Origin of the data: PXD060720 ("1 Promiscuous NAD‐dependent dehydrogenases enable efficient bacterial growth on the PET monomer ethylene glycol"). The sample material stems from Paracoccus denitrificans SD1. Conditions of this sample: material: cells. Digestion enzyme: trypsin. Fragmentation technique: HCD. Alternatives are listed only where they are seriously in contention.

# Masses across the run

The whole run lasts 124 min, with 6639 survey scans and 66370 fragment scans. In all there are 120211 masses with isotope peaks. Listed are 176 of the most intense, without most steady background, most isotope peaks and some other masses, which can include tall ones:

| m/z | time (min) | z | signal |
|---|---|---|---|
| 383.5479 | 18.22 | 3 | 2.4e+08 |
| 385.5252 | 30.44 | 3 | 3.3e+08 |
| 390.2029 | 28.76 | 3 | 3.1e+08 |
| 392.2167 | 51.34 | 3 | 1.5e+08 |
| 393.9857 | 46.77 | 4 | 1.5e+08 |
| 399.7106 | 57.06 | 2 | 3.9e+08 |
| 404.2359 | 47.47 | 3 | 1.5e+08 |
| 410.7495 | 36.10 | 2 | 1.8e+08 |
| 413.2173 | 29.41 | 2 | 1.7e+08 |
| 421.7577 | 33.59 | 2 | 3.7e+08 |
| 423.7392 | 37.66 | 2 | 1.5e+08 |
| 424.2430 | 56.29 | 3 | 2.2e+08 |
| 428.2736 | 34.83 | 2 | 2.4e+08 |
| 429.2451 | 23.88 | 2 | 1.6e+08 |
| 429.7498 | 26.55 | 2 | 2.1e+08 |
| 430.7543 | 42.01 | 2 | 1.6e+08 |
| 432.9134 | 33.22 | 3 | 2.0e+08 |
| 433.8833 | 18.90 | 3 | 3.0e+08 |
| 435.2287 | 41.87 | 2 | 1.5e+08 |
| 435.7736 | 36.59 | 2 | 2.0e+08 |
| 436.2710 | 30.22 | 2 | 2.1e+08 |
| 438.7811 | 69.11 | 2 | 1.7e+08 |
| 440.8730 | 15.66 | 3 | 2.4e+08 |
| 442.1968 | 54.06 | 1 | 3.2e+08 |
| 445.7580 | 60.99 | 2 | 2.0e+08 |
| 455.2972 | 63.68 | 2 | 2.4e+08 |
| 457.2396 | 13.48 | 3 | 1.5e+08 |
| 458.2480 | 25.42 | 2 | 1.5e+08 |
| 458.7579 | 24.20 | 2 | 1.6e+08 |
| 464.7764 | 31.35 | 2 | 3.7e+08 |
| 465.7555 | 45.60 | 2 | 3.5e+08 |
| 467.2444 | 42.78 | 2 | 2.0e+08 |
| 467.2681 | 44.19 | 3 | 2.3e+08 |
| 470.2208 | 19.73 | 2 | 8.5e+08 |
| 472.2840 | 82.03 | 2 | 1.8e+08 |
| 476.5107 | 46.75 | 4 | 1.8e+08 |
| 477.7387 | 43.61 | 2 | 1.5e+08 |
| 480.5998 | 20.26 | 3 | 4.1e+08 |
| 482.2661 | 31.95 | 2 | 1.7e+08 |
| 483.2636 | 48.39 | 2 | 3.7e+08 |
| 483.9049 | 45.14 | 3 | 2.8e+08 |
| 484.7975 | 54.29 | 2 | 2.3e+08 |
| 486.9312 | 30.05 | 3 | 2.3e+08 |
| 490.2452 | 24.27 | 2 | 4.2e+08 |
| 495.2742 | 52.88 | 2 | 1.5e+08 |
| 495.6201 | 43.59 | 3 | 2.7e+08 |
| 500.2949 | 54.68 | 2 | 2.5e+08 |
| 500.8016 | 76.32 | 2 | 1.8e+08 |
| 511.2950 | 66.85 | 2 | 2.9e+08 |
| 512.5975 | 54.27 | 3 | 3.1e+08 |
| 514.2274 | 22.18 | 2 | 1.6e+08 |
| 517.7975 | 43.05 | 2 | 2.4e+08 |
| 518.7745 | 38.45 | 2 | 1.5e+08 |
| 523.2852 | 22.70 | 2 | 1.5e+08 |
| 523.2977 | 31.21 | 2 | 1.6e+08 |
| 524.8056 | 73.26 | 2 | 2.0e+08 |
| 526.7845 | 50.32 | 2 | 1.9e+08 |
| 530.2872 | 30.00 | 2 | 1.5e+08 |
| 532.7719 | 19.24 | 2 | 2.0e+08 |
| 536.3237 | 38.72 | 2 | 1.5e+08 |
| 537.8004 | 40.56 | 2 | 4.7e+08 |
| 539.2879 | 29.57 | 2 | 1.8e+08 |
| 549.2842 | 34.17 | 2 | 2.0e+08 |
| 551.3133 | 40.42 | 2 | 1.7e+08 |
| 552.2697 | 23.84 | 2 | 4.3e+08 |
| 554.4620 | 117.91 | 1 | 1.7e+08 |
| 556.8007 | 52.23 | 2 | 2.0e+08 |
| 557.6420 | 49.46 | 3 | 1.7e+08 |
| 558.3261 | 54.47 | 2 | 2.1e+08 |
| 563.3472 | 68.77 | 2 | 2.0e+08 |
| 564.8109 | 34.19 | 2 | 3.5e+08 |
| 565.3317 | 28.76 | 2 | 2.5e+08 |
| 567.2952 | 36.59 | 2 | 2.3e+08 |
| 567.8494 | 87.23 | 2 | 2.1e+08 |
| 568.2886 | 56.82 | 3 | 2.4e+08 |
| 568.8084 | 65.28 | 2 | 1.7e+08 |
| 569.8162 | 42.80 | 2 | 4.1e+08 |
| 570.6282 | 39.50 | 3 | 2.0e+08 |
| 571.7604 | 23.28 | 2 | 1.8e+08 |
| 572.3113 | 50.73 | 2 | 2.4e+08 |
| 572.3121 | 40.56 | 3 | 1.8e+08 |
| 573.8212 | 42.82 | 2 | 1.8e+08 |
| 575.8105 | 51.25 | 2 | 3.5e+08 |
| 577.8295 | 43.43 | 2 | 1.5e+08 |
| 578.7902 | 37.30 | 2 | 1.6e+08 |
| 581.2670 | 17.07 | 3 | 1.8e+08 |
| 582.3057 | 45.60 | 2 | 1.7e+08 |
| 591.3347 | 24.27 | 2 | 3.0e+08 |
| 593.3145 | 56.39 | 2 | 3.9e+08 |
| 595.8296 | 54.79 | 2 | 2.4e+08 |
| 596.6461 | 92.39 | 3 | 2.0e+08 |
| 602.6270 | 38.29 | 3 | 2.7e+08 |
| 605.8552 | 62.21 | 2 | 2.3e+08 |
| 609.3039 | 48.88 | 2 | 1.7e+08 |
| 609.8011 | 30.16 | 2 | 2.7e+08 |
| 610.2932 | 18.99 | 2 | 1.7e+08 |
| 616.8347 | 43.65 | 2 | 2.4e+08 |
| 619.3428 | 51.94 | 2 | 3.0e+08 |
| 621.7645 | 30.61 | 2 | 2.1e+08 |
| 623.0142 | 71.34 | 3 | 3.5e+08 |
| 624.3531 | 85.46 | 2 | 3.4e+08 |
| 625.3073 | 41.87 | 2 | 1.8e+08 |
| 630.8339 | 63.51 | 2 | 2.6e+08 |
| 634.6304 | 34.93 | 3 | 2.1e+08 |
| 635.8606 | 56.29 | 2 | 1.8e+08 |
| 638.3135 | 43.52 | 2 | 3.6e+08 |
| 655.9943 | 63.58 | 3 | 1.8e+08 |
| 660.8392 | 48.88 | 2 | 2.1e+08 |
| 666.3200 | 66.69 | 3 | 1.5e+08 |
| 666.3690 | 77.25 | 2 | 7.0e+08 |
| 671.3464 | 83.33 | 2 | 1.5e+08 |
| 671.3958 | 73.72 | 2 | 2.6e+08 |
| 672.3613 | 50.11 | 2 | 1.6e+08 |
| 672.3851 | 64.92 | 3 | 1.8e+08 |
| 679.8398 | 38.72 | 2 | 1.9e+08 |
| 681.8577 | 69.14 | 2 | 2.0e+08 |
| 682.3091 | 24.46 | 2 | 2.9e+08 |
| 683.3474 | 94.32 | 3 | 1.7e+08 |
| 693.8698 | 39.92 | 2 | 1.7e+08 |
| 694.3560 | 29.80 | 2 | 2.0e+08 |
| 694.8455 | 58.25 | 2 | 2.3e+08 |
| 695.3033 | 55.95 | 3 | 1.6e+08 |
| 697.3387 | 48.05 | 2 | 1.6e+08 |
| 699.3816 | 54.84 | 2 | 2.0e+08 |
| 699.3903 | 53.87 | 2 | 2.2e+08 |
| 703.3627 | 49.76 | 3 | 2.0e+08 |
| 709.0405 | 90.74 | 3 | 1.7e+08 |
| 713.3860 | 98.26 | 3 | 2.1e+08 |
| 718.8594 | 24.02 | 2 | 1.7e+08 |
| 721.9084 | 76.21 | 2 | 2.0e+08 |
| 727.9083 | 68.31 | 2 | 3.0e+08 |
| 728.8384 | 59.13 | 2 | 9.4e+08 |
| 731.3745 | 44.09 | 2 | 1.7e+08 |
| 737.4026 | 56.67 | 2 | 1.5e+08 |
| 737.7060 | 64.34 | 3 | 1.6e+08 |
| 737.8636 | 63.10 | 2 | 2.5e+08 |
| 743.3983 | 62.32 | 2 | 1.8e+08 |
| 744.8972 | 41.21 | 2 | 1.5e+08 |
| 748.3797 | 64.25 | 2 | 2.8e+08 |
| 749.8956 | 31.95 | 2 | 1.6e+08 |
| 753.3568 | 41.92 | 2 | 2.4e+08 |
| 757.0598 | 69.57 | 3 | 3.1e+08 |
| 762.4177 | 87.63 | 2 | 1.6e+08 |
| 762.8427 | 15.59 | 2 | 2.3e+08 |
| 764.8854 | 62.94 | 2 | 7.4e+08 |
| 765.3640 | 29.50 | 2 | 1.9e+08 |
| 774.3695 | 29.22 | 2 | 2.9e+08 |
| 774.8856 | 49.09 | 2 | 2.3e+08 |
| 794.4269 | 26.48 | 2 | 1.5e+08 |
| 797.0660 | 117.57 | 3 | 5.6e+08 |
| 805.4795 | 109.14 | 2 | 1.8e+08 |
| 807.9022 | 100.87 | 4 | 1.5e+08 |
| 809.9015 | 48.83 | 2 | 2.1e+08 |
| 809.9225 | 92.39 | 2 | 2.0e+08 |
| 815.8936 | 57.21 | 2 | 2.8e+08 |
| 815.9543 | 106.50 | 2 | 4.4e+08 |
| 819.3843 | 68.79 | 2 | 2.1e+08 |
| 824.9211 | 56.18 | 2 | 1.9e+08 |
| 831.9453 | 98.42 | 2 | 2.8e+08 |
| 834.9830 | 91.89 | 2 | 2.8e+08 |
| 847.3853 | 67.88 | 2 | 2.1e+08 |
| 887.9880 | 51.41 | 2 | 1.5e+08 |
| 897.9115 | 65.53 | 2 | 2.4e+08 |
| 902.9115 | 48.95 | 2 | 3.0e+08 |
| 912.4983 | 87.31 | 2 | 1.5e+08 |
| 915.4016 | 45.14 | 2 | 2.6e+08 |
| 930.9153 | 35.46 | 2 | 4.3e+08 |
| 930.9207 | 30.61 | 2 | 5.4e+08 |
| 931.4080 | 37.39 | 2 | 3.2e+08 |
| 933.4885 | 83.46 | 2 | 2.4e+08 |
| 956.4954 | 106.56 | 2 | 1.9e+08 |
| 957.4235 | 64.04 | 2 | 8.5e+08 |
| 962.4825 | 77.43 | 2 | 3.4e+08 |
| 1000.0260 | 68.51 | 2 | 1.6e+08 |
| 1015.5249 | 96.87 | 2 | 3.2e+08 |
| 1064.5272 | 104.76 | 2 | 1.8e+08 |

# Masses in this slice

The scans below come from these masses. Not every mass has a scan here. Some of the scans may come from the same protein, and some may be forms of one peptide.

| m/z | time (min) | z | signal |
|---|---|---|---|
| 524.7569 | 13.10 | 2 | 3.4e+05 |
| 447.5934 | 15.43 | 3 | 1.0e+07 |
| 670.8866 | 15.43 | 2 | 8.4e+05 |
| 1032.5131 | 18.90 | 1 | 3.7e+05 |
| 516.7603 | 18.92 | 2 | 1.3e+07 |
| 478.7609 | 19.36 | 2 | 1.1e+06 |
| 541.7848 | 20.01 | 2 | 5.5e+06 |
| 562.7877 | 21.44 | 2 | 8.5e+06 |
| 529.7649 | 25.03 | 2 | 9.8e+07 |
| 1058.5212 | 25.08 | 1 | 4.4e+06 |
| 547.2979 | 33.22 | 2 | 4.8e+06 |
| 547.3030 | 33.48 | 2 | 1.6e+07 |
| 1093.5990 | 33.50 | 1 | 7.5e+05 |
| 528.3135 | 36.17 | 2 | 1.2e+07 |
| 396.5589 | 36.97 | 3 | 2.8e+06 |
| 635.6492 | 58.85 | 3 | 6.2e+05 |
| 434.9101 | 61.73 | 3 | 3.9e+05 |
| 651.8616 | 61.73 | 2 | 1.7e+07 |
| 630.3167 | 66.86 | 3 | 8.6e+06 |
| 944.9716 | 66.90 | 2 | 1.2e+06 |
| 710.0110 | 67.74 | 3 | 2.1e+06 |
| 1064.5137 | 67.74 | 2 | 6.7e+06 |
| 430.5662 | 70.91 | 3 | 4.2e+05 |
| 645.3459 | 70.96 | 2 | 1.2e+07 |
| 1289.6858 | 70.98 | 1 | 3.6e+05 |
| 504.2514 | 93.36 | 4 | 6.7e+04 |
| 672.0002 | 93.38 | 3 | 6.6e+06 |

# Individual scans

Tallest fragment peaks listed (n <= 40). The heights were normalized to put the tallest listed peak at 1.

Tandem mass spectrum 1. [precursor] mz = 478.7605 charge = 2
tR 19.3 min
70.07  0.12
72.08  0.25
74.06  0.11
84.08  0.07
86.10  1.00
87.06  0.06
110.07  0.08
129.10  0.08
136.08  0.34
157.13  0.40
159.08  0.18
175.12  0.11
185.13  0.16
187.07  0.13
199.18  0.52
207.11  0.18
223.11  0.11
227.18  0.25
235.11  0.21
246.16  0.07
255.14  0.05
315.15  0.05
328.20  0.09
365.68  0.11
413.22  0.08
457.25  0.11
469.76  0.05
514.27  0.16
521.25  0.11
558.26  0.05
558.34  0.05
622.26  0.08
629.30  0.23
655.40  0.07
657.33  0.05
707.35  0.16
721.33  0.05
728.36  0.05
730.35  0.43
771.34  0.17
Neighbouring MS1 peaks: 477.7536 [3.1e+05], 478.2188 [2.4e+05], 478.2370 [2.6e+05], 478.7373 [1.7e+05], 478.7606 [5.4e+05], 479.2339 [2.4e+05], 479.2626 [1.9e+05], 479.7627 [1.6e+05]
Peak annotations: none made
Putative IDs: unassigned

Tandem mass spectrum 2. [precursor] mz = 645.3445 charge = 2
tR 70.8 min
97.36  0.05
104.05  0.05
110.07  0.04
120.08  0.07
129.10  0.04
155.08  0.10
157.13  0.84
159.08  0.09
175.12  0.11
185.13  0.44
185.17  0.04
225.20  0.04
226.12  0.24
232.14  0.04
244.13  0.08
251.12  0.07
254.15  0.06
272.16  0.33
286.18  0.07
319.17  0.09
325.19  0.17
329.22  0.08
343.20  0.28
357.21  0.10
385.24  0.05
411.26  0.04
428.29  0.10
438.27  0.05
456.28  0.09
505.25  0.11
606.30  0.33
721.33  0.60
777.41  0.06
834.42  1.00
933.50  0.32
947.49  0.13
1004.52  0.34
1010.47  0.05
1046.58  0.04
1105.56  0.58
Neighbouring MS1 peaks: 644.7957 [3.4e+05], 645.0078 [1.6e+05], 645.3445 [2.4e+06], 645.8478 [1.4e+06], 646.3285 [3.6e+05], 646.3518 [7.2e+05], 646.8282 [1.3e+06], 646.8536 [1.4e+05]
Peak annotations: 175.12 y1 +R, 232.14 y2 +G, 319.17 y3 +S, 505.25 y4 +W, 606.30 y5 +T, 721.33 y6 +D, 834.42 y7 +I, 947.49 y8 +L, 1004.52 y9 +G, 1105.56 y10 +T, 185.13 b2 +AI, 286.18 b3 +T, 343.20 b4 +G, 456.28 b5 +L, 325.19 b4-H2O, 438.27 b5-H2O, 157.13 a2, 428.29 a5, 159.08 int. TG, 254.15 int. ITG-H2O, 272.16 int. ITG, 385.24 int. ITGL
Putative IDs: {"AITGLIDTWSGR": "99%"}
Further peaks fit a co-eluting peptide: ATAIVGGAMVLMR [z=2] - 244.13 b3, 357.21 b4, 777.41 y7, 933.50 y9, 1046.58 y10

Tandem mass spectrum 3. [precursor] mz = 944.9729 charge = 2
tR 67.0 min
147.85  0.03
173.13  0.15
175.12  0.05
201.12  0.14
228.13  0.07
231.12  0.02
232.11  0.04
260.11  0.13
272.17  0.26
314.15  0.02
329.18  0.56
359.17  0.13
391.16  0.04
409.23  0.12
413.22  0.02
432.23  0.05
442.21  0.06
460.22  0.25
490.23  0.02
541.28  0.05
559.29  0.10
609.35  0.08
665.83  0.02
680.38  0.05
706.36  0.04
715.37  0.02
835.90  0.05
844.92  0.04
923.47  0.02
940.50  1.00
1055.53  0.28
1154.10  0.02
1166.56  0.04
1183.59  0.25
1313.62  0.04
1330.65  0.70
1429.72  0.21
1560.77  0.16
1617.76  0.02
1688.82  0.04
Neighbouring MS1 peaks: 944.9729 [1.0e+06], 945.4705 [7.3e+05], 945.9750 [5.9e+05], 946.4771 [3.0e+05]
Peak annotations: 175.12 y1 +R, 272.17 y2 +P, 409.23 y3 +H, 609.35 y5 +SL, 680.38 y6 +A, 940.50 y8 +PY, 1055.53 y9 +D, 1183.59 y10 +Q, 1330.65 y11 +F, 665.83 y11^2+, 1429.72 y12 +V, 715.37 y12^2+, 1560.77 y13 +M, 1688.82 y14 +Q, 844.92 y14^2+, 201.12 b2 +TV, 329.18 b3 +Q, 460.22 b4 +M, 559.29 b5 +V, 706.36 b6 +F, 1617.76 b14, 923.47 y8-NH3, 1166.56 y10-NH3, 1313.62 y11-NH3, 835.90 y14-H2O^2+, 442.21 b4-H2O, 541.28 b5-H2O, 173.13 a2, 432.23 a4, 228.13 int. VQ, 231.12 int. MV, 232.11 int. QM-CO, 260.11 int. QM, 359.17 int. VQM, 391.16 int. FQD, 490.23 int. VFQD
Putative IDs: {"TVQMVFQDPYASLHPR": "99%"}

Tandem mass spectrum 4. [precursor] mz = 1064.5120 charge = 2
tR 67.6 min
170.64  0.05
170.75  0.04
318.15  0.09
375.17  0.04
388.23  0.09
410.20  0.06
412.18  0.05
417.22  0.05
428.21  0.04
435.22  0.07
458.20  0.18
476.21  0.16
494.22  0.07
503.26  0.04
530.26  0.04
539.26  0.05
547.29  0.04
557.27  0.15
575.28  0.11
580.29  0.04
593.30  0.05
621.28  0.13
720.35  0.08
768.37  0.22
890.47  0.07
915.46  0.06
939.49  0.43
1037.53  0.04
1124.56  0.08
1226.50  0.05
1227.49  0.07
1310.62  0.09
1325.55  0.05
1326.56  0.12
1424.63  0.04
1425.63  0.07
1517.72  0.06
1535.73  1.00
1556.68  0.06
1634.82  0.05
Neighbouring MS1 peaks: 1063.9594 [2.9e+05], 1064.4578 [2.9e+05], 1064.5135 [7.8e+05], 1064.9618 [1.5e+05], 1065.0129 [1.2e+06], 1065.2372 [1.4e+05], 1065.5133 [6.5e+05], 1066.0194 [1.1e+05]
Peak annotations: 435.22 y5, 621.28 y7 +GE, 720.35 y8 +V, 890.47 y10 +GL, 1037.53 y11 +F, 1124.56 y12 +S, 1310.62 y14 +GE, 1535.73 y16 +PQ, 768.37 y16^2+, 1634.82 y17 +V, 494.22 b5, 593.30 b6 +V, 417.22 y5-H2O, 1517.72 y16-H2O, 375.17 b4-H2O, 476.21 b5-H2O, 575.28 b6-H2O, 412.18 int. PQGE
Putative IDs: {"SASFTVPQGESFGLVGESGSGK": "90%"}

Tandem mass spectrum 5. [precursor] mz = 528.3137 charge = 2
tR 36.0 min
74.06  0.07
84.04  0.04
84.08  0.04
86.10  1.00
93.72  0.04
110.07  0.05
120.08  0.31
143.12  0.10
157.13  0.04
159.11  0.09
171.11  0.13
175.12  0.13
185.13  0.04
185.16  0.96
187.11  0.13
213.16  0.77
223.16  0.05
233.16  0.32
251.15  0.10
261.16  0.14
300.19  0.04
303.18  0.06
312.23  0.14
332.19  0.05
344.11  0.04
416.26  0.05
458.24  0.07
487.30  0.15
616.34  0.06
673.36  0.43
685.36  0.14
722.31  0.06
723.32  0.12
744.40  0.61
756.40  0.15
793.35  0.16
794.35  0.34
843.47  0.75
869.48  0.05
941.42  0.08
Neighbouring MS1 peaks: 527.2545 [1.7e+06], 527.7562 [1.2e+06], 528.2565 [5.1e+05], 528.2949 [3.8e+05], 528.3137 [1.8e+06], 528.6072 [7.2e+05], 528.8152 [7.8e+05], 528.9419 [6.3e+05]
Peak annotations: 175.12 y1 +R, 303.18 y3 +AG, 416.26 y4 +I, 487.30 y5 +A, 616.34 y6 +E, 673.36 y7 +G, 744.40 y8 +A, 843.47 y9 +V, 213.16 b2 +VI, 312.23 b3 +V, 185.16 a2, 143.12 int. VA-CO, 157.13 int. AI-CO, 171.11 int. VA, 185.13 int. AI, 84.04 E-H2O immonium, 86.10 L/I immonium
Putative IDs: {"VIVAGEAIAGR": "99%"}

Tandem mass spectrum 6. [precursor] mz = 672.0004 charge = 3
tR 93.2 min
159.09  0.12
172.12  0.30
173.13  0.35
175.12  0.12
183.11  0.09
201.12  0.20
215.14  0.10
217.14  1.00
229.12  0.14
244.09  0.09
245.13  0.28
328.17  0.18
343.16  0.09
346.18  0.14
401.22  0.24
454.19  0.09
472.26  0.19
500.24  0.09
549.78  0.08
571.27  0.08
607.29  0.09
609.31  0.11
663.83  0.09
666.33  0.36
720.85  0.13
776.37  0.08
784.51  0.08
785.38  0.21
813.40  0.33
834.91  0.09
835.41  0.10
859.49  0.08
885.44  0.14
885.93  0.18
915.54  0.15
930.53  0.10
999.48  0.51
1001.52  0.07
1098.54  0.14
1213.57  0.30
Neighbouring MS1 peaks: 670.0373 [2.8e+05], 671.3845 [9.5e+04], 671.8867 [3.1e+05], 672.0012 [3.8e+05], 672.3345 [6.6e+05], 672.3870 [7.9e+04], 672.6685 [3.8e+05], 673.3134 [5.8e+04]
Peak annotations: 175.12 y1 +R, 401.22 y3 +PE, 472.26 y4 +A, 609.31 y5 +H, 666.33 y6 +G, 813.40 y7 +F, 999.48 y8 +W, 500.24 y8^2+, 1098.54 y9 +V, 549.78 y9^2+, 1213.57 y10 +D, 607.29 y10^2+, 663.83 y11^2+ +L, 720.85 y12^2+ +N, 785.38 y13^2+ +E, 834.91 y14^2+ +V, 885.44 y15^2+ +T, 245.13 b2 +ML, 346.18 b3 +T, 776.37 y13-H2O^2+, 328.17 b3-H2O, 217.14 a2, 173.13 int. TV-CO, 183.11 int. TV-H2O, 201.12 int. TV, 215.14 int. LT, 229.12 int. VE, 244.09 int. EN, 343.16 int. VEN, 159.09 W immonium, 835.41 y14^2+ 13C, 885.93 y15^2+ 13C
Putative IDs: {"MLTVENLDVWFGHAPER": "99%"}

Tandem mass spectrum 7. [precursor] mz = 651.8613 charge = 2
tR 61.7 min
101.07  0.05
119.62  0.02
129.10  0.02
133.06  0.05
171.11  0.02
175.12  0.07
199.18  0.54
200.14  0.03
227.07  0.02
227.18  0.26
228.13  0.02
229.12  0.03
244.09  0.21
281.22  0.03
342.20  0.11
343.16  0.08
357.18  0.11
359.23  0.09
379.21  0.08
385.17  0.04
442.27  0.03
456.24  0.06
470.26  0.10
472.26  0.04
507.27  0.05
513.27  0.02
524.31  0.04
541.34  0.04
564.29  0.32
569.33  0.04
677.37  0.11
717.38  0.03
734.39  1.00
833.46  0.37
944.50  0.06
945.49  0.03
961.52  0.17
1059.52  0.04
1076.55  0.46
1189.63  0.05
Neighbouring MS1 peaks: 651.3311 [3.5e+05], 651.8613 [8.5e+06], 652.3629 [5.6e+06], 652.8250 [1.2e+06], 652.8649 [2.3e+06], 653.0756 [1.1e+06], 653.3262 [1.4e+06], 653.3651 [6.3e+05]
Peak annotations: 175.12 y1 +R, 379.21 y3 +GF, 507.27 y4 +Q, 564.29 y5 +G, 677.37 y6 +L, 734.39 y7 +G, 833.46 y8 +V, 961.52 y9 +Q, 1076.55 y10 +D, 1189.63 y11 +L, 227.18 b2 +LL, 342.20 b3 +D, 470.26 b4 +Q, 569.33 b5 +V, 944.50 y9-NH3, 1059.52 y10-NH3, 199.18 a2, 442.27 a4, 541.34 a5, 171.11 int. GL, 200.14 int. QV-CO, 228.13 int. QV, 229.12 int. LD, 244.09 int. DQ, 343.16 int. DQV, 357.18 int. LDQ, 456.24 int. LDQV, 101.07 Q immonium
Putative IDs: {"LLDQVGLGQGFR": "99%"}

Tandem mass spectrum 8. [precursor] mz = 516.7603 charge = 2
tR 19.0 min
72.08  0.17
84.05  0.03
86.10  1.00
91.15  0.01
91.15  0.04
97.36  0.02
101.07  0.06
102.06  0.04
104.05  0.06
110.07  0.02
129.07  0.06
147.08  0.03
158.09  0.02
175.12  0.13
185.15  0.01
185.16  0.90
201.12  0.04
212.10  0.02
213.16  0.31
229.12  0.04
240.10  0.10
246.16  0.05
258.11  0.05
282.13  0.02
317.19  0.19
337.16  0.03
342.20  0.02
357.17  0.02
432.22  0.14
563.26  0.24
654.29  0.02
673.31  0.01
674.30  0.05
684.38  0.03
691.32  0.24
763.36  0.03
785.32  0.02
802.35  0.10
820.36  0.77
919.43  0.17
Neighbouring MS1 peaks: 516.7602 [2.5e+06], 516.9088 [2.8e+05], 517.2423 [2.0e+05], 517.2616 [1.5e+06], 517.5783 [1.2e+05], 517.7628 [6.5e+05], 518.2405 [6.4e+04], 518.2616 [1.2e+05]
Peak annotations: 175.12 y1 +R, 246.16 y2 +A, 317.19 y3 +A, 432.22 y4 +D, 563.26 y5 +M, 282.13 y5^2+, 691.32 y6 +Q, 820.36 y7 +E, 919.43 y8 +V, 213.16 b2 +IV, 342.20 b3 +E, 158.09 y1-NH3, 673.31 y6-H2O, 674.30 y6-NH3, 337.16 y6-H2O^2+, 802.35 y7-H2O, 185.16 a2, 240.10 int. EQ-H2O, 258.11 int. EQ, 357.17 int. VEQ, 72.08 V immonium, 84.05 E-H2O immonium, 86.10 L/I immonium, 101.07 Q immonium, 102.06 E immonium, 104.05 M immonium
Putative IDs: {"IVEQMDAAR": "99%"}

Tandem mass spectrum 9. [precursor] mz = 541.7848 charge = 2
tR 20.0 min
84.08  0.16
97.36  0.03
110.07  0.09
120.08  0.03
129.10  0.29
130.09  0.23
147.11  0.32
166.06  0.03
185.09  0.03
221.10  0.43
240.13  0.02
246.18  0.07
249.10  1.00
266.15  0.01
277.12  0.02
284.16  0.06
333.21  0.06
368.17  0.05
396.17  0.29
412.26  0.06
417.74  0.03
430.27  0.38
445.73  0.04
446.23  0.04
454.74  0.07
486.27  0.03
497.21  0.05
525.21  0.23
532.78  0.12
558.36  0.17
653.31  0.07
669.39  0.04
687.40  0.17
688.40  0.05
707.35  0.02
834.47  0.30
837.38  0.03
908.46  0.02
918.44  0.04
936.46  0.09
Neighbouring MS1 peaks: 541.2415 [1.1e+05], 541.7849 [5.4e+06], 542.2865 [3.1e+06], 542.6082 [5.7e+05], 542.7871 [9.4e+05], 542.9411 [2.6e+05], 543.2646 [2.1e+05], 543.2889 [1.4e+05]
Peak annotations: 147.11 y1 +K, 246.18 y2 +V, 333.21 y3 +S, 430.27 y4 +P, 558.36 y5 +K, 687.40 y6 +E, 834.47 y7 +F, 417.74 y7^2+, 486.27 y8^2+ +H, 249.10 b2 +(pyro)-QH, 396.17 b3 +F, 525.21 b4 +E, 653.31 b5 +K, 936.46 b8 +PSV, 129.10 y1-H2O, 130.09 y1-NH3, 412.26 y4-H2O, 669.39 y6-H2O, 918.44 b8-H2O, 221.10 a2, 368.17 a3, 497.21 a4, 908.46 a8, 532.78 parent-H2O^2+, 185.09 int. PS, 266.15 int. PSV-H2O, 277.12 int. FE, 284.16 int. PSV, 84.08 K-NH3 immonium, 110.07 H immonium, 120.08 F immonium
Putative IDs: {"(pyro)-QHFEKPSVK": "99%"}

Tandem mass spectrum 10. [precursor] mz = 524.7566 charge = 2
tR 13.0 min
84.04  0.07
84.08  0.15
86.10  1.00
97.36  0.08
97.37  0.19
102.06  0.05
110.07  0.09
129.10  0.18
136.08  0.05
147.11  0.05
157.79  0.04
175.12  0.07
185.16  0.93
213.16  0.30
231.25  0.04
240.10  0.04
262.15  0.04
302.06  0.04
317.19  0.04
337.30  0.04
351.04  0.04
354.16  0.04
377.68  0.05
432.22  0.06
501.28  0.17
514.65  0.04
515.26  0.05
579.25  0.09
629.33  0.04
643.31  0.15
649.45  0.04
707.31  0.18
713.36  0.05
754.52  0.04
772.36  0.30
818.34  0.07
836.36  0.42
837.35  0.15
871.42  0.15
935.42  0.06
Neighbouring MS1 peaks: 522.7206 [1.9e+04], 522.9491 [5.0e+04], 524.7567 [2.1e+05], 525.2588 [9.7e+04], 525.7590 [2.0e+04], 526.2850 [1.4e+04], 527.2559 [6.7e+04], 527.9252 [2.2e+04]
Against scan 8, this peptide measures about 15.99 Da heavier. Shared peaks include that scan's b2, y1, y3 and y4. Shifted by that mass: that scan's y5 to 579.25, y6 to 707.31, y7 to 836.36, y8 to 935.42.
Peak annotations: 175.12 y1 +R, 317.19 y3 +AA, 432.22 y4 +D, 579.25 y5 +M(ox), 707.31 y6 +Q, 354.16 y6^2+, 836.36 y7 +E, 935.42 y8 +V, 213.16 b2 +IV, 515.26 y5-CH4SO, 643.31 y6-CH4SO, 772.36 y7-CH4SO, 818.34 y7-H2O, 185.16 a2, 84.04 E-H2O immonium, 86.10 L/I immonium, 102.06 E immonium
Putative IDs: {"IVEQM(ox)DAAR": "99%"}

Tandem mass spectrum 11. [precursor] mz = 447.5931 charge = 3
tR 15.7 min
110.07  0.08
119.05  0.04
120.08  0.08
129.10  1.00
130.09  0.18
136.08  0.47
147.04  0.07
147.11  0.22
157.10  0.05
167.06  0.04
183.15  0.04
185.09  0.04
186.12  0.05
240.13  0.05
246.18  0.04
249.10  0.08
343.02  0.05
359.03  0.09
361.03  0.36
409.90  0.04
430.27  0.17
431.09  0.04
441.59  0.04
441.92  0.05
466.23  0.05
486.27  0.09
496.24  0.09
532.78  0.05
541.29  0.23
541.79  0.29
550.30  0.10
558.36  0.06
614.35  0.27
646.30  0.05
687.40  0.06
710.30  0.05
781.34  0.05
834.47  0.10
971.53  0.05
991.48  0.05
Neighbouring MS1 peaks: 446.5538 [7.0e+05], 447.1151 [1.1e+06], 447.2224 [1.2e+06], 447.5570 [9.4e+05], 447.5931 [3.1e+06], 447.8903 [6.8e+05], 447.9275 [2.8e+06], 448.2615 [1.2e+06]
Against scan 9, this peptide measures about 258.20 Da heavier. Recurring here: that scan's y1, y2, y4, y5, y6, y7 and y8^2+.
Peak annotations: 147.11 y1 +K, 246.18 y2 +V, 430.27 y4 +PS, 558.36 y5 +K, 687.40 y6 +E, 834.47 y7 +F, 971.53 y8 +H, 486.27 y8^2+, 550.30 y9^2+ +Q, 614.35 y10^2+ +K, 409.90 y10^3+, 129.10 y1-H2O, 130.09 y1-NH3, 541.29 y9-H2O^2+, 541.79 y9-NH3^2+, 441.59 parent-H2O^3+, 441.92 parent-NH3^3+, 157.10 int. PS-CO, 185.09 int. PS, 110.07 H immonium, 120.08 F immonium
Putative IDs: {"LKQHFEKPSVK": "99%"}

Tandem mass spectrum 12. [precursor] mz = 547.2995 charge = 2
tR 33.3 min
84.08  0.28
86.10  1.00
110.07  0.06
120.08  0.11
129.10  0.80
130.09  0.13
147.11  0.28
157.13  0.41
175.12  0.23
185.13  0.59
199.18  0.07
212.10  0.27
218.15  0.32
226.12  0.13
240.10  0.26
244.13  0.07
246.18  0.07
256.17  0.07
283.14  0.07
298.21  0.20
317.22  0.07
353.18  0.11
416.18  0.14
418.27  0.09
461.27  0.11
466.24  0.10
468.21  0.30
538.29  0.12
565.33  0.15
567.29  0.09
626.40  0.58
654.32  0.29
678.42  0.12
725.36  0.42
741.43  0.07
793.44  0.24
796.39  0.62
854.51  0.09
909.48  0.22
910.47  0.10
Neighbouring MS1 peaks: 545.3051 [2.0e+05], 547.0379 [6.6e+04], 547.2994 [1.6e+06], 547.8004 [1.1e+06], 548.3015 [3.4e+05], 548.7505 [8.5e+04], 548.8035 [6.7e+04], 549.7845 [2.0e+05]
Peak annotations: 175.12 y1 +R, 466.24 y4 +GYA, 567.29 y5 +T, 654.32 y6 +S, 725.36 y7 +A, 796.39 y8 +A, 909.48 y9 +I, 185.13 b2 +AL, 298.21 b3 +I, 157.13 a2, 538.29 parent-H2O^2+, 256.17 int. IAA, 86.10 L/I immonium
Putative IDs: {"ALIAASTGYAR": "90%"}
Further peaks fit a co-eluting peptide: GDKDIFTVAK [z=2] - 147.11 y1, 218.15 y2, 317.22 y3, 416.18 b4, 418.27 y4, 565.33 y5, 678.42 y6, 793.44 y7

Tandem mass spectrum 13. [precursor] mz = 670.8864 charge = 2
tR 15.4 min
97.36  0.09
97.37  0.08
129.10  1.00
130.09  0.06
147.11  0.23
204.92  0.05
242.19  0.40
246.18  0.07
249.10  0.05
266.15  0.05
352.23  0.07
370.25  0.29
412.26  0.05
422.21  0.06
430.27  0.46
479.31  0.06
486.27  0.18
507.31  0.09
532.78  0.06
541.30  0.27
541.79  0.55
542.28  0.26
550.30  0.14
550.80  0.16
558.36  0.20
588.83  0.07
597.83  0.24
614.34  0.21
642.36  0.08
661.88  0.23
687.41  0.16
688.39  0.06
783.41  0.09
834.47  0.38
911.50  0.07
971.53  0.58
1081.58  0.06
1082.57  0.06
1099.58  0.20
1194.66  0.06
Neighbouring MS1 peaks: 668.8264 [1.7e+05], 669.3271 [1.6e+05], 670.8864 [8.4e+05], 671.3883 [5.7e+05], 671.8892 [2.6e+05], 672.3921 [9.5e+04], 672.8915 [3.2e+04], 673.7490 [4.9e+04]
The same neutral mass as scan 11, at another charge and at about the same time. The peaks in common include scan 11's y4, y5, y6, y7, y8, y8^2+, y9^2+ and y10^2+.
Peak annotations: 147.11 y1 +K, 246.18 y2 +V, 430.27 y4 +PS, 558.36 y5 +K, 687.41 y6 +E, 834.47 y7 +F, 971.53 y8 +H, 486.27 y8^2+, 1099.58 y9 +Q, 550.30 y9^2+, 614.34 y10^2+ +K, 242.19 b2 +LK, 370.25 b3 +Q, 507.31 b4 +H, 783.41 b6 +FE, 911.50 b7 +K, 1194.66 b10 +PSV, 597.83 b10^2+, 129.10 y1-H2O, 130.09 y1-NH3, 412.26 y4-H2O, 1081.58 y9-H2O, 1082.57 y9-NH3, 541.30 y9-H2O^2+, 541.79 y9-NH3^2+, 352.23 b3-H2O, 588.83 b10-H2O^2+, 479.31 a4, 661.88 parent-H2O^2+, 550.80 y9^2+ 13C
Putative IDs: {"LKQHFEKPSVK": "99%"}

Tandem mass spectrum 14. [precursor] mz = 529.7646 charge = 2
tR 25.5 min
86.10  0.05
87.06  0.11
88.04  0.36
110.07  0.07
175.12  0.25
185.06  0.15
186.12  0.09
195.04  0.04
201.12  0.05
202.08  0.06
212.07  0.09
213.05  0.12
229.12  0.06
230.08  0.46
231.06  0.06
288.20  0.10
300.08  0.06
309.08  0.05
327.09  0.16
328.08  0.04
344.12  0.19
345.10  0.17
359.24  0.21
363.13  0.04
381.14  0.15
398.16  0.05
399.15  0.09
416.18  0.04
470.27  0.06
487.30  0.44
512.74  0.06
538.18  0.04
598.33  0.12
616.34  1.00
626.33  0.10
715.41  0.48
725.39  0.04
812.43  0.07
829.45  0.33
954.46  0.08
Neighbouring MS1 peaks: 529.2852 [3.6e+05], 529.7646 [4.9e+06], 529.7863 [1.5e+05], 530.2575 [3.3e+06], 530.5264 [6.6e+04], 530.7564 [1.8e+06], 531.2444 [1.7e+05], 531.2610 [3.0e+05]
Peak annotations: 175.12 y1 +R, 288.20 y2 +L, 359.24 y3 +A, 487.30 y4 +Q, 616.34 y5 +E, 715.41 y6 +V, 829.45 y7 +N, 230.08 b2 +DN, 344.12 b3 +N, 470.27 y4-NH3, 598.33 y5-H2O, 812.43 y7-NH3, 212.07 b2-H2O, 213.05 b2-NH3, 327.09 b3-NH3, 88.04 a1, 202.08 a2, 201.12 int. VE-CO, 229.12 int. VE, 86.10 L/I immonium, 87.06 N immonium
Putative IDs: {"DNNVEQALR": "99%"}

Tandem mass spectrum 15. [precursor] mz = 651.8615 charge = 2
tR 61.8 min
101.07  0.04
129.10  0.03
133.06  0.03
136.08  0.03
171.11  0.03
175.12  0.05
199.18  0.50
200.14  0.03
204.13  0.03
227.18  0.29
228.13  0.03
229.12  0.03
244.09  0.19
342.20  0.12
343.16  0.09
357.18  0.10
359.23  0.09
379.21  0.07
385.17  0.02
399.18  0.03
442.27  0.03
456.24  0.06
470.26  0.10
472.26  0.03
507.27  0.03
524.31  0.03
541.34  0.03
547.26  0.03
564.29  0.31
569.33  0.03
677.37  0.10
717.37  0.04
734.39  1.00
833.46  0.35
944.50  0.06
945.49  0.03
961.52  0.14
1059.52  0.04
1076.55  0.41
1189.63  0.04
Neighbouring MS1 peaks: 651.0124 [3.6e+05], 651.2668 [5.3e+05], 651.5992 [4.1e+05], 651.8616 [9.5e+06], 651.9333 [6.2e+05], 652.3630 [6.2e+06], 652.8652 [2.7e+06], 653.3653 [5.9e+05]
Same precursor as scan 7 and at about the same time. Shared peaks include scan 7's y4, y5, y6, y7, y8, y9, y10 and y11.
Peak annotations: 175.12 y1 +R, 379.21 y3 +GF, 507.27 y4 +Q, 564.29 y5 +G, 677.37 y6 +L, 734.39 y7 +G, 833.46 y8 +V, 961.52 y9 +Q, 1076.55 y10 +D, 1189.63 y11 +L, 227.18 b2 +LL, 342.20 b3 +D, 470.26 b4 +Q, 569.33 b5 +V, 547.26 y5-NH3, 717.37 y7-NH3, 944.50 y9-NH3, 1059.52 y10-NH3, 199.18 a2, 442.27 a4, 171.11 int. GL, 200.14 int. QV-CO, 228.13 int. QV, 229.12 int. LD, 244.09 int. DQ, 343.16 int. DQV, 357.18 int. LDQ, 456.24 int. LDQV, 101.07 Q immonium
Putative IDs: {"LLDQVGLGQGFR": "99%"}

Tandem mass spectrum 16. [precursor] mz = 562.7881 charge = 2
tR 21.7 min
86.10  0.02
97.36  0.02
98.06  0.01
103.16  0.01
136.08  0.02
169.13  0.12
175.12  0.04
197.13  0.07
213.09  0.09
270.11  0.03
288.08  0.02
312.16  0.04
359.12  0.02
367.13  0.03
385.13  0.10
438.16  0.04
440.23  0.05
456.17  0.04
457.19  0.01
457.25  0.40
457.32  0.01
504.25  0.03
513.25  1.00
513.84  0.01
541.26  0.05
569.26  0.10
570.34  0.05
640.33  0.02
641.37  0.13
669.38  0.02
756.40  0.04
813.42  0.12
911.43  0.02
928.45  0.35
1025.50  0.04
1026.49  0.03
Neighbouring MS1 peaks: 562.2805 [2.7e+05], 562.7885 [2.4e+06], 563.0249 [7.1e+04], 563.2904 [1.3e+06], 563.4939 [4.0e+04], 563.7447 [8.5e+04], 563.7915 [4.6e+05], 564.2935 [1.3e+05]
Peak annotations: none made
Putative IDs: unassigned

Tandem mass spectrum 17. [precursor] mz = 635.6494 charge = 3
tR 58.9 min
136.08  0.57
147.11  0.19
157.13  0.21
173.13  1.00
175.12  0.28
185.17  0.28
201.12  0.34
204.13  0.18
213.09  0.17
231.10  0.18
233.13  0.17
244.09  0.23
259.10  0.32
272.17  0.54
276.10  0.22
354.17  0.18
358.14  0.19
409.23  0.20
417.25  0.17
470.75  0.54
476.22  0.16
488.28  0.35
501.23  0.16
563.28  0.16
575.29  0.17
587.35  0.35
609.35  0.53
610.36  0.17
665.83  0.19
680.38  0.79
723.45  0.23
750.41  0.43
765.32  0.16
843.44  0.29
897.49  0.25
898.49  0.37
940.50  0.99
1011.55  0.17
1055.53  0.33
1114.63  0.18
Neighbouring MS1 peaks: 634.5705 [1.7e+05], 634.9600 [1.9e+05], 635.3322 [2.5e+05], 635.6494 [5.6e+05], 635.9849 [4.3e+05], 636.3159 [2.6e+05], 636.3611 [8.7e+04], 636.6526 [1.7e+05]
Against scan 3, this peptide measures about 16.00 Da heavier. Recurring here: that scan's y1, y2, y3, y5, y6, y8, y9 and y11^2+. Moved by the same mass: scan 3's b4 to 476.22, b5 to 575.29.
Peak annotations: 175.12 y1 +R, 272.17 y2 +P, 409.23 y3 +H, 609.35 y5 +SL, 680.38 y6 +A, 843.44 y7 +Y, 940.50 y8 +P, 470.75 y8^2+, 1055.53 y9 +D, 665.83 y11^2+ +FQ, 201.12 b2 +TV, 476.22 b4 +QM(ox), 575.29 b5 +V, 173.13 a2, 213.09 int. DP, 244.09 int. QD, 276.10 int. QM(ox), 136.08 Y immonium
Putative IDs: {"TVQM(ox)VFQDPYASLHPR": "99%"}

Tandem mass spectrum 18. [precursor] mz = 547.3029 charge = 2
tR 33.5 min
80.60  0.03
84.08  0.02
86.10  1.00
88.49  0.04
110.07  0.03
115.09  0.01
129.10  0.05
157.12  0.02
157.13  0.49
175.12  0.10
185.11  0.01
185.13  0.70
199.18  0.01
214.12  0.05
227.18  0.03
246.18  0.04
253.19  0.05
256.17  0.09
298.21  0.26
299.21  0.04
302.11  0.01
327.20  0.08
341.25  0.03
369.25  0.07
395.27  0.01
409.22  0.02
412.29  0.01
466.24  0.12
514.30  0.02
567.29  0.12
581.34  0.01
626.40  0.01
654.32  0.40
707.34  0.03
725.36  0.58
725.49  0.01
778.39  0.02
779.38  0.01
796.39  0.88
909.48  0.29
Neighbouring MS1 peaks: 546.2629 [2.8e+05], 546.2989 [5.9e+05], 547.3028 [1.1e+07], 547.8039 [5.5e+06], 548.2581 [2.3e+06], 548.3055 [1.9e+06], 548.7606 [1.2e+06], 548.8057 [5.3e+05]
Same precursor as scan 12 and at about the same time. Shared peaks include that scan's b3, y1, y4, y5, y6, y7, y8 and y9.
Peak annotations: 175.12 y1 +R, 409.22 y3 +YA, 466.24 y4 +G, 567.29 y5 +T, 654.32 y6 +S, 725.36 y7 +A, 796.39 y8 +A, 909.48 y9 +I, 185.13 b2 +AL, 298.21 b3 +I, 369.25 b4 +A, 707.34 y7-H2O, 778.39 y8-H2O, 157.13 a2, 341.25 a4, 199.18 int. LI-CO, 227.18 int. LI, 256.17 int. IAA, 86.10 L/I immonium
Putative IDs: {"ALIAASTGYAR": "99%"}

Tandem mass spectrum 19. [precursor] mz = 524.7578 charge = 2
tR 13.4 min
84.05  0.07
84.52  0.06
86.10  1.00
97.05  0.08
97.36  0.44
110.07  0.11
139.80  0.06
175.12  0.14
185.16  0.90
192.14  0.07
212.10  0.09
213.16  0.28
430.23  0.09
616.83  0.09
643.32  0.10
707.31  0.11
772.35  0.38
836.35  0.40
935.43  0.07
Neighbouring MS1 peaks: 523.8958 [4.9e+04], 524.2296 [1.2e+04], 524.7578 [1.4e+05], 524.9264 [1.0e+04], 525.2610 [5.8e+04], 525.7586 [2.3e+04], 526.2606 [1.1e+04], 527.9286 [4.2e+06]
The same precursor as scan 10 and at about the same time. Shared peaks include that scan's b2, y1, y6, y7 and y8.
Peak annotations: 175.12 y1 +R, 707.31 y6, 836.35 y7 +E, 935.43 y8 +V, 213.16 b2 +IV, 643.32 y6-CH4SO, 185.16 a2, 84.05 E-H2O immonium, 86.10 L/I immonium
Putative IDs: {"IVEQM(ox)DAAR": "99%"}

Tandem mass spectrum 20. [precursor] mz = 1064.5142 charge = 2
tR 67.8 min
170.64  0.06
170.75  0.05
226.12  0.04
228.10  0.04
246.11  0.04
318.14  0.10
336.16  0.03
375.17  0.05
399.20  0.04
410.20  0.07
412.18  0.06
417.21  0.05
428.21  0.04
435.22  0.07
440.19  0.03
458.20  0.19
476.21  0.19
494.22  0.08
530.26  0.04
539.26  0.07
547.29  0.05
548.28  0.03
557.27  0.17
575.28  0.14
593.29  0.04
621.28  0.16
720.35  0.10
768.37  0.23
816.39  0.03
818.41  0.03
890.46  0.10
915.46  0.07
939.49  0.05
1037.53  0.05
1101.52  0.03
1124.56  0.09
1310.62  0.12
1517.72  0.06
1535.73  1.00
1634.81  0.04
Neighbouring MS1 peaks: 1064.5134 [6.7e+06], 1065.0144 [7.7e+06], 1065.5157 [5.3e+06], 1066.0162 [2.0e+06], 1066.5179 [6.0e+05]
Same precursor as scan 4 and at about the same time. Recurring here: scan 4's y8, y10, y11, y12, y14, y16, y16^2+ and y17.
Peak annotations: 435.22 y5, 621.28 y7 +GE, 720.35 y8 +V, 890.46 y10 +GL, 1037.53 y11 +F, 1124.56 y12 +S, 1310.62 y14 +GE, 1535.73 y16 +PQ, 768.37 y16^2+, 1634.81 y17 +V, 246.11 b3 +SAS, 494.22 b5 +FT, 593.29 b6 +V, 818.41 b8 +PQ, 417.21 y5-H2O, 1517.72 y16-H2O, 228.10 b3-H2O, 375.17 b4-H2O, 476.21 b5-H2O, 575.28 b6-H2O, 226.12 int. PQ, 318.14 int. SFT-H2O, 336.16 int. SFT, 412.18 int. PQGE
Putative IDs: {"SASFTVPQGESFGLVGESGSGK": "90%"}

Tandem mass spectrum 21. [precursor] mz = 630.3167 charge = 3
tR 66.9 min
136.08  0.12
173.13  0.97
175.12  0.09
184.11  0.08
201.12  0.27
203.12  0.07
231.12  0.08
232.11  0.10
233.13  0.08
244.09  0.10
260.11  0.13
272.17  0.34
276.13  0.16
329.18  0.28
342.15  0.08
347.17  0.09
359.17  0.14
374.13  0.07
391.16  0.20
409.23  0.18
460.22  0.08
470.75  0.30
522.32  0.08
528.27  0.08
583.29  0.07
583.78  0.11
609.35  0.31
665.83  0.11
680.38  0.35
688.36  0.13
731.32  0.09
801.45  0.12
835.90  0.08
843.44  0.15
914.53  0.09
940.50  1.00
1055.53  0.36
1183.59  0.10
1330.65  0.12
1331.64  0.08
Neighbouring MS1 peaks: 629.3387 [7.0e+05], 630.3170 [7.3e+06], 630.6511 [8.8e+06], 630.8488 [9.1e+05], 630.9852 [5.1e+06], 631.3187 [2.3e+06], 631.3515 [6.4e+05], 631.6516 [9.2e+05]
The same neutral mass as scan 3, in a different charge state and at about the same time. Recurring here: scan 3's y3, y5, y6, y8, y9, y10, y11 and y11^2+.
Peak annotations: 175.12 y1 +R, 272.17 y2 +P, 409.23 y3 +H, 522.32 y4 +L, 609.35 y5 +S, 680.38 y6 +A, 843.44 y7 +Y, 940.50 y8 +P, 470.75 y8^2+, 1055.53 y9 +D, 528.27 y9^2+, 1183.59 y10 +Q, 1330.65 y11 +F, 665.83 y11^2+, 201.12 b2 +TV, 329.18 b3 +Q, 460.22 b4 +M, 583.29 y10-H2O^2+, 583.78 y10-NH3^2+, 835.90 y14-H2O^2+, 173.13 a2, 203.12 int. MV-CO, 231.12 int. MV, 232.11 int. QM-CO, 244.09 int. QD, 260.11 int. QM, 276.13 int. FQ, 359.17 int. VQM, 391.16 int. FQD, 136.08 Y immonium
Putative IDs: {"TVQMVFQDPYASLHPR": "99%"}
Further peaks fit a co-eluting peptide: AFQIISDIPTR [z=2] - 347.17 b3, 688.36 y6, 801.45 y7, 914.53 y8

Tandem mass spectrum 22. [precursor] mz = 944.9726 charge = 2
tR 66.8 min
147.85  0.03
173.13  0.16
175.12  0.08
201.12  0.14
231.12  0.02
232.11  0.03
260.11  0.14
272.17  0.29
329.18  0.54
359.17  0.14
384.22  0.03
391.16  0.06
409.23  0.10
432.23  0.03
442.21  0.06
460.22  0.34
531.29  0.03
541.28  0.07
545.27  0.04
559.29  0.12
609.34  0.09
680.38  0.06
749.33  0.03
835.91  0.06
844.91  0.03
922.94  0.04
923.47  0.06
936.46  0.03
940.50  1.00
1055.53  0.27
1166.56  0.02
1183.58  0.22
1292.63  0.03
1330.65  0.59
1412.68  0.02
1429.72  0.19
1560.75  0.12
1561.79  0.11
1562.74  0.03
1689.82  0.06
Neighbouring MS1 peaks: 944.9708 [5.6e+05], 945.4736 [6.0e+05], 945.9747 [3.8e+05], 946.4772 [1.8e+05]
Same precursor as scan 3 and at about the same time. The peaks in common include that scan's y6, y8, y9, y10, y11, y12, y13 and y14^2+.
Peak annotations: 175.12 y1 +R, 272.17 y2 +P, 409.23 y3 +H, 609.34 y5 +SL, 680.38 y6 +A, 940.50 y8 +PY, 1055.53 y9 +D, 1183.58 y10 +Q, 1330.65 y11 +F, 1429.72 y12 +V, 1560.75 y13 +M, 844.91 y14^2+ +Q, 201.12 b2 +TV, 329.18 b3 +Q, 460.22 b4 +M, 559.29 b5 +V, 923.47 y8-NH3, 1166.56 y10-NH3, 1412.68 y12-NH3, 835.91 y14-H2O^2+, 442.21 b4-H2O, 541.28 b5-H2O, 173.13 a2, 432.23 a4, 531.29 a5, 936.46 parent-NH3^2+, 231.12 int. MV, 232.11 int. QM-CO, 260.11 int. QM, 359.17 int. VQM, 391.16 int. FQD
Putative IDs: {"TVQMVFQDPYASLHPR": "99%"}

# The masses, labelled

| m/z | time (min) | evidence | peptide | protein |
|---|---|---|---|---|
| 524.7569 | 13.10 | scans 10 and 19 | IVEQM(ox)DAAR | Glutathione import ATP-binding protein GsiA (A1B1G3) |
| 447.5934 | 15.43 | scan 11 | LKQHFEKPSVK | rpsU |
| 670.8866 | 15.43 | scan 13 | LKQHFEKPSVK | rpsU |
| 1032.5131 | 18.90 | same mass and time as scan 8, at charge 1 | IVEQMDAAR | Glutathione import ATP-binding protein GsiA (A1B1G3) |
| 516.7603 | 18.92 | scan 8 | IVEQMDAAR | Glutathione import ATP-binding protein GsiA (A1B1G3) |
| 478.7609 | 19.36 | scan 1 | unassigned | - |
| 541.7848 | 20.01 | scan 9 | (pyro)-QHFEKPSVK | rpsU |
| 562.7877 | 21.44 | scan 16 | unassigned | - |
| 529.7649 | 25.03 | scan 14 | DNNVEQALR | rpsU |
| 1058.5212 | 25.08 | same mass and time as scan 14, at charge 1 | DNNVEQALR | rpsU |
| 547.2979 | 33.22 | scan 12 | ALIAASTGYAR | Glutathione import ATP-binding protein GsiA (A1B1G3) |
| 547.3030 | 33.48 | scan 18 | ALIAASTGYAR | Glutathione import ATP-binding protein GsiA (A1B1G3) |
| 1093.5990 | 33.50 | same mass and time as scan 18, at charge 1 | ALIAASTGYAR | Glutathione import ATP-binding protein GsiA (A1B1G3) |
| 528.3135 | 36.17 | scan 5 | VIVAGEAIAGR | Glutathione import ATP-binding protein GsiA (A1B1G3) |
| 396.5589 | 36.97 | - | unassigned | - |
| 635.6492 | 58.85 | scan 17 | TVQM(ox)VFQDPYASLHPR | Glutathione import ATP-binding protein GsiA (A1B1G3) |
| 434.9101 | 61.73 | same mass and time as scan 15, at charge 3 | LLDQVGLGQGFR | Glutathione import ATP-binding protein GsiA (A1B1G3) |
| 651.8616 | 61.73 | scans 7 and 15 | LLDQVGLGQGFR | Glutathione import ATP-binding protein GsiA (A1B1G3) |
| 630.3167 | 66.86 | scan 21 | TVQMVFQDPYASLHPR | Glutathione import ATP-binding protein GsiA (A1B1G3) |
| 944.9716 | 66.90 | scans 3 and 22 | TVQMVFQDPYASLHPR | Glutathione import ATP-binding protein GsiA (A1B1G3) |
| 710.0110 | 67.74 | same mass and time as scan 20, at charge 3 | SASFTVPQGESFGLVGESGSGK | Glutathione import ATP-binding protein GsiA (A1B1G3) |
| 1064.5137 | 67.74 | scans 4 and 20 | SASFTVPQGESFGLVGESGSGK | Glutathione import ATP-binding protein GsiA (A1B1G3) |
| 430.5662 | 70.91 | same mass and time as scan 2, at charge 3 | AITGLIDTWSGR | Glutathione import ATP-binding protein GsiA (A1B1G3) |
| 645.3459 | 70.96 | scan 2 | AITGLIDTWSGR | Glutathione import ATP-binding protein GsiA (A1B1G3) |
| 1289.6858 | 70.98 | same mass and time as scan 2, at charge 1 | AITGLIDTWSGR | Glutathione import ATP-binding protein GsiA (A1B1G3) |
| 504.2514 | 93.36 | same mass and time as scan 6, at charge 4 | MLTVENLDVWFGHAPER | Glutathione import ATP-binding protein GsiA (A1B1G3) |
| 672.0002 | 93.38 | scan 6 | MLTVENLDVWFGHAPER | Glutathione import ATP-binding protein GsiA (A1B1G3) |

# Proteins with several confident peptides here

- Scans 2, 3, 4, 5, 6, 7, 8, 10, 12, 15, 17, 18, 19, 20, 21 and 22: 8 peptides of Glutathione import ATP-binding protein GsiA (Pden_1252, A1B1G3). These scans cover residues 1-17, 23-44, 50-72, 81-96, 122-133, 218-226 and 239-249 of its 251 residues.
- Scans 9, 11, 13 and 14: 3 peptides of Small ribosomal subunit protein bS21 (rpsU, A1B4B5). These scans cover residues 7-15 and 32-42 of its 68 residues.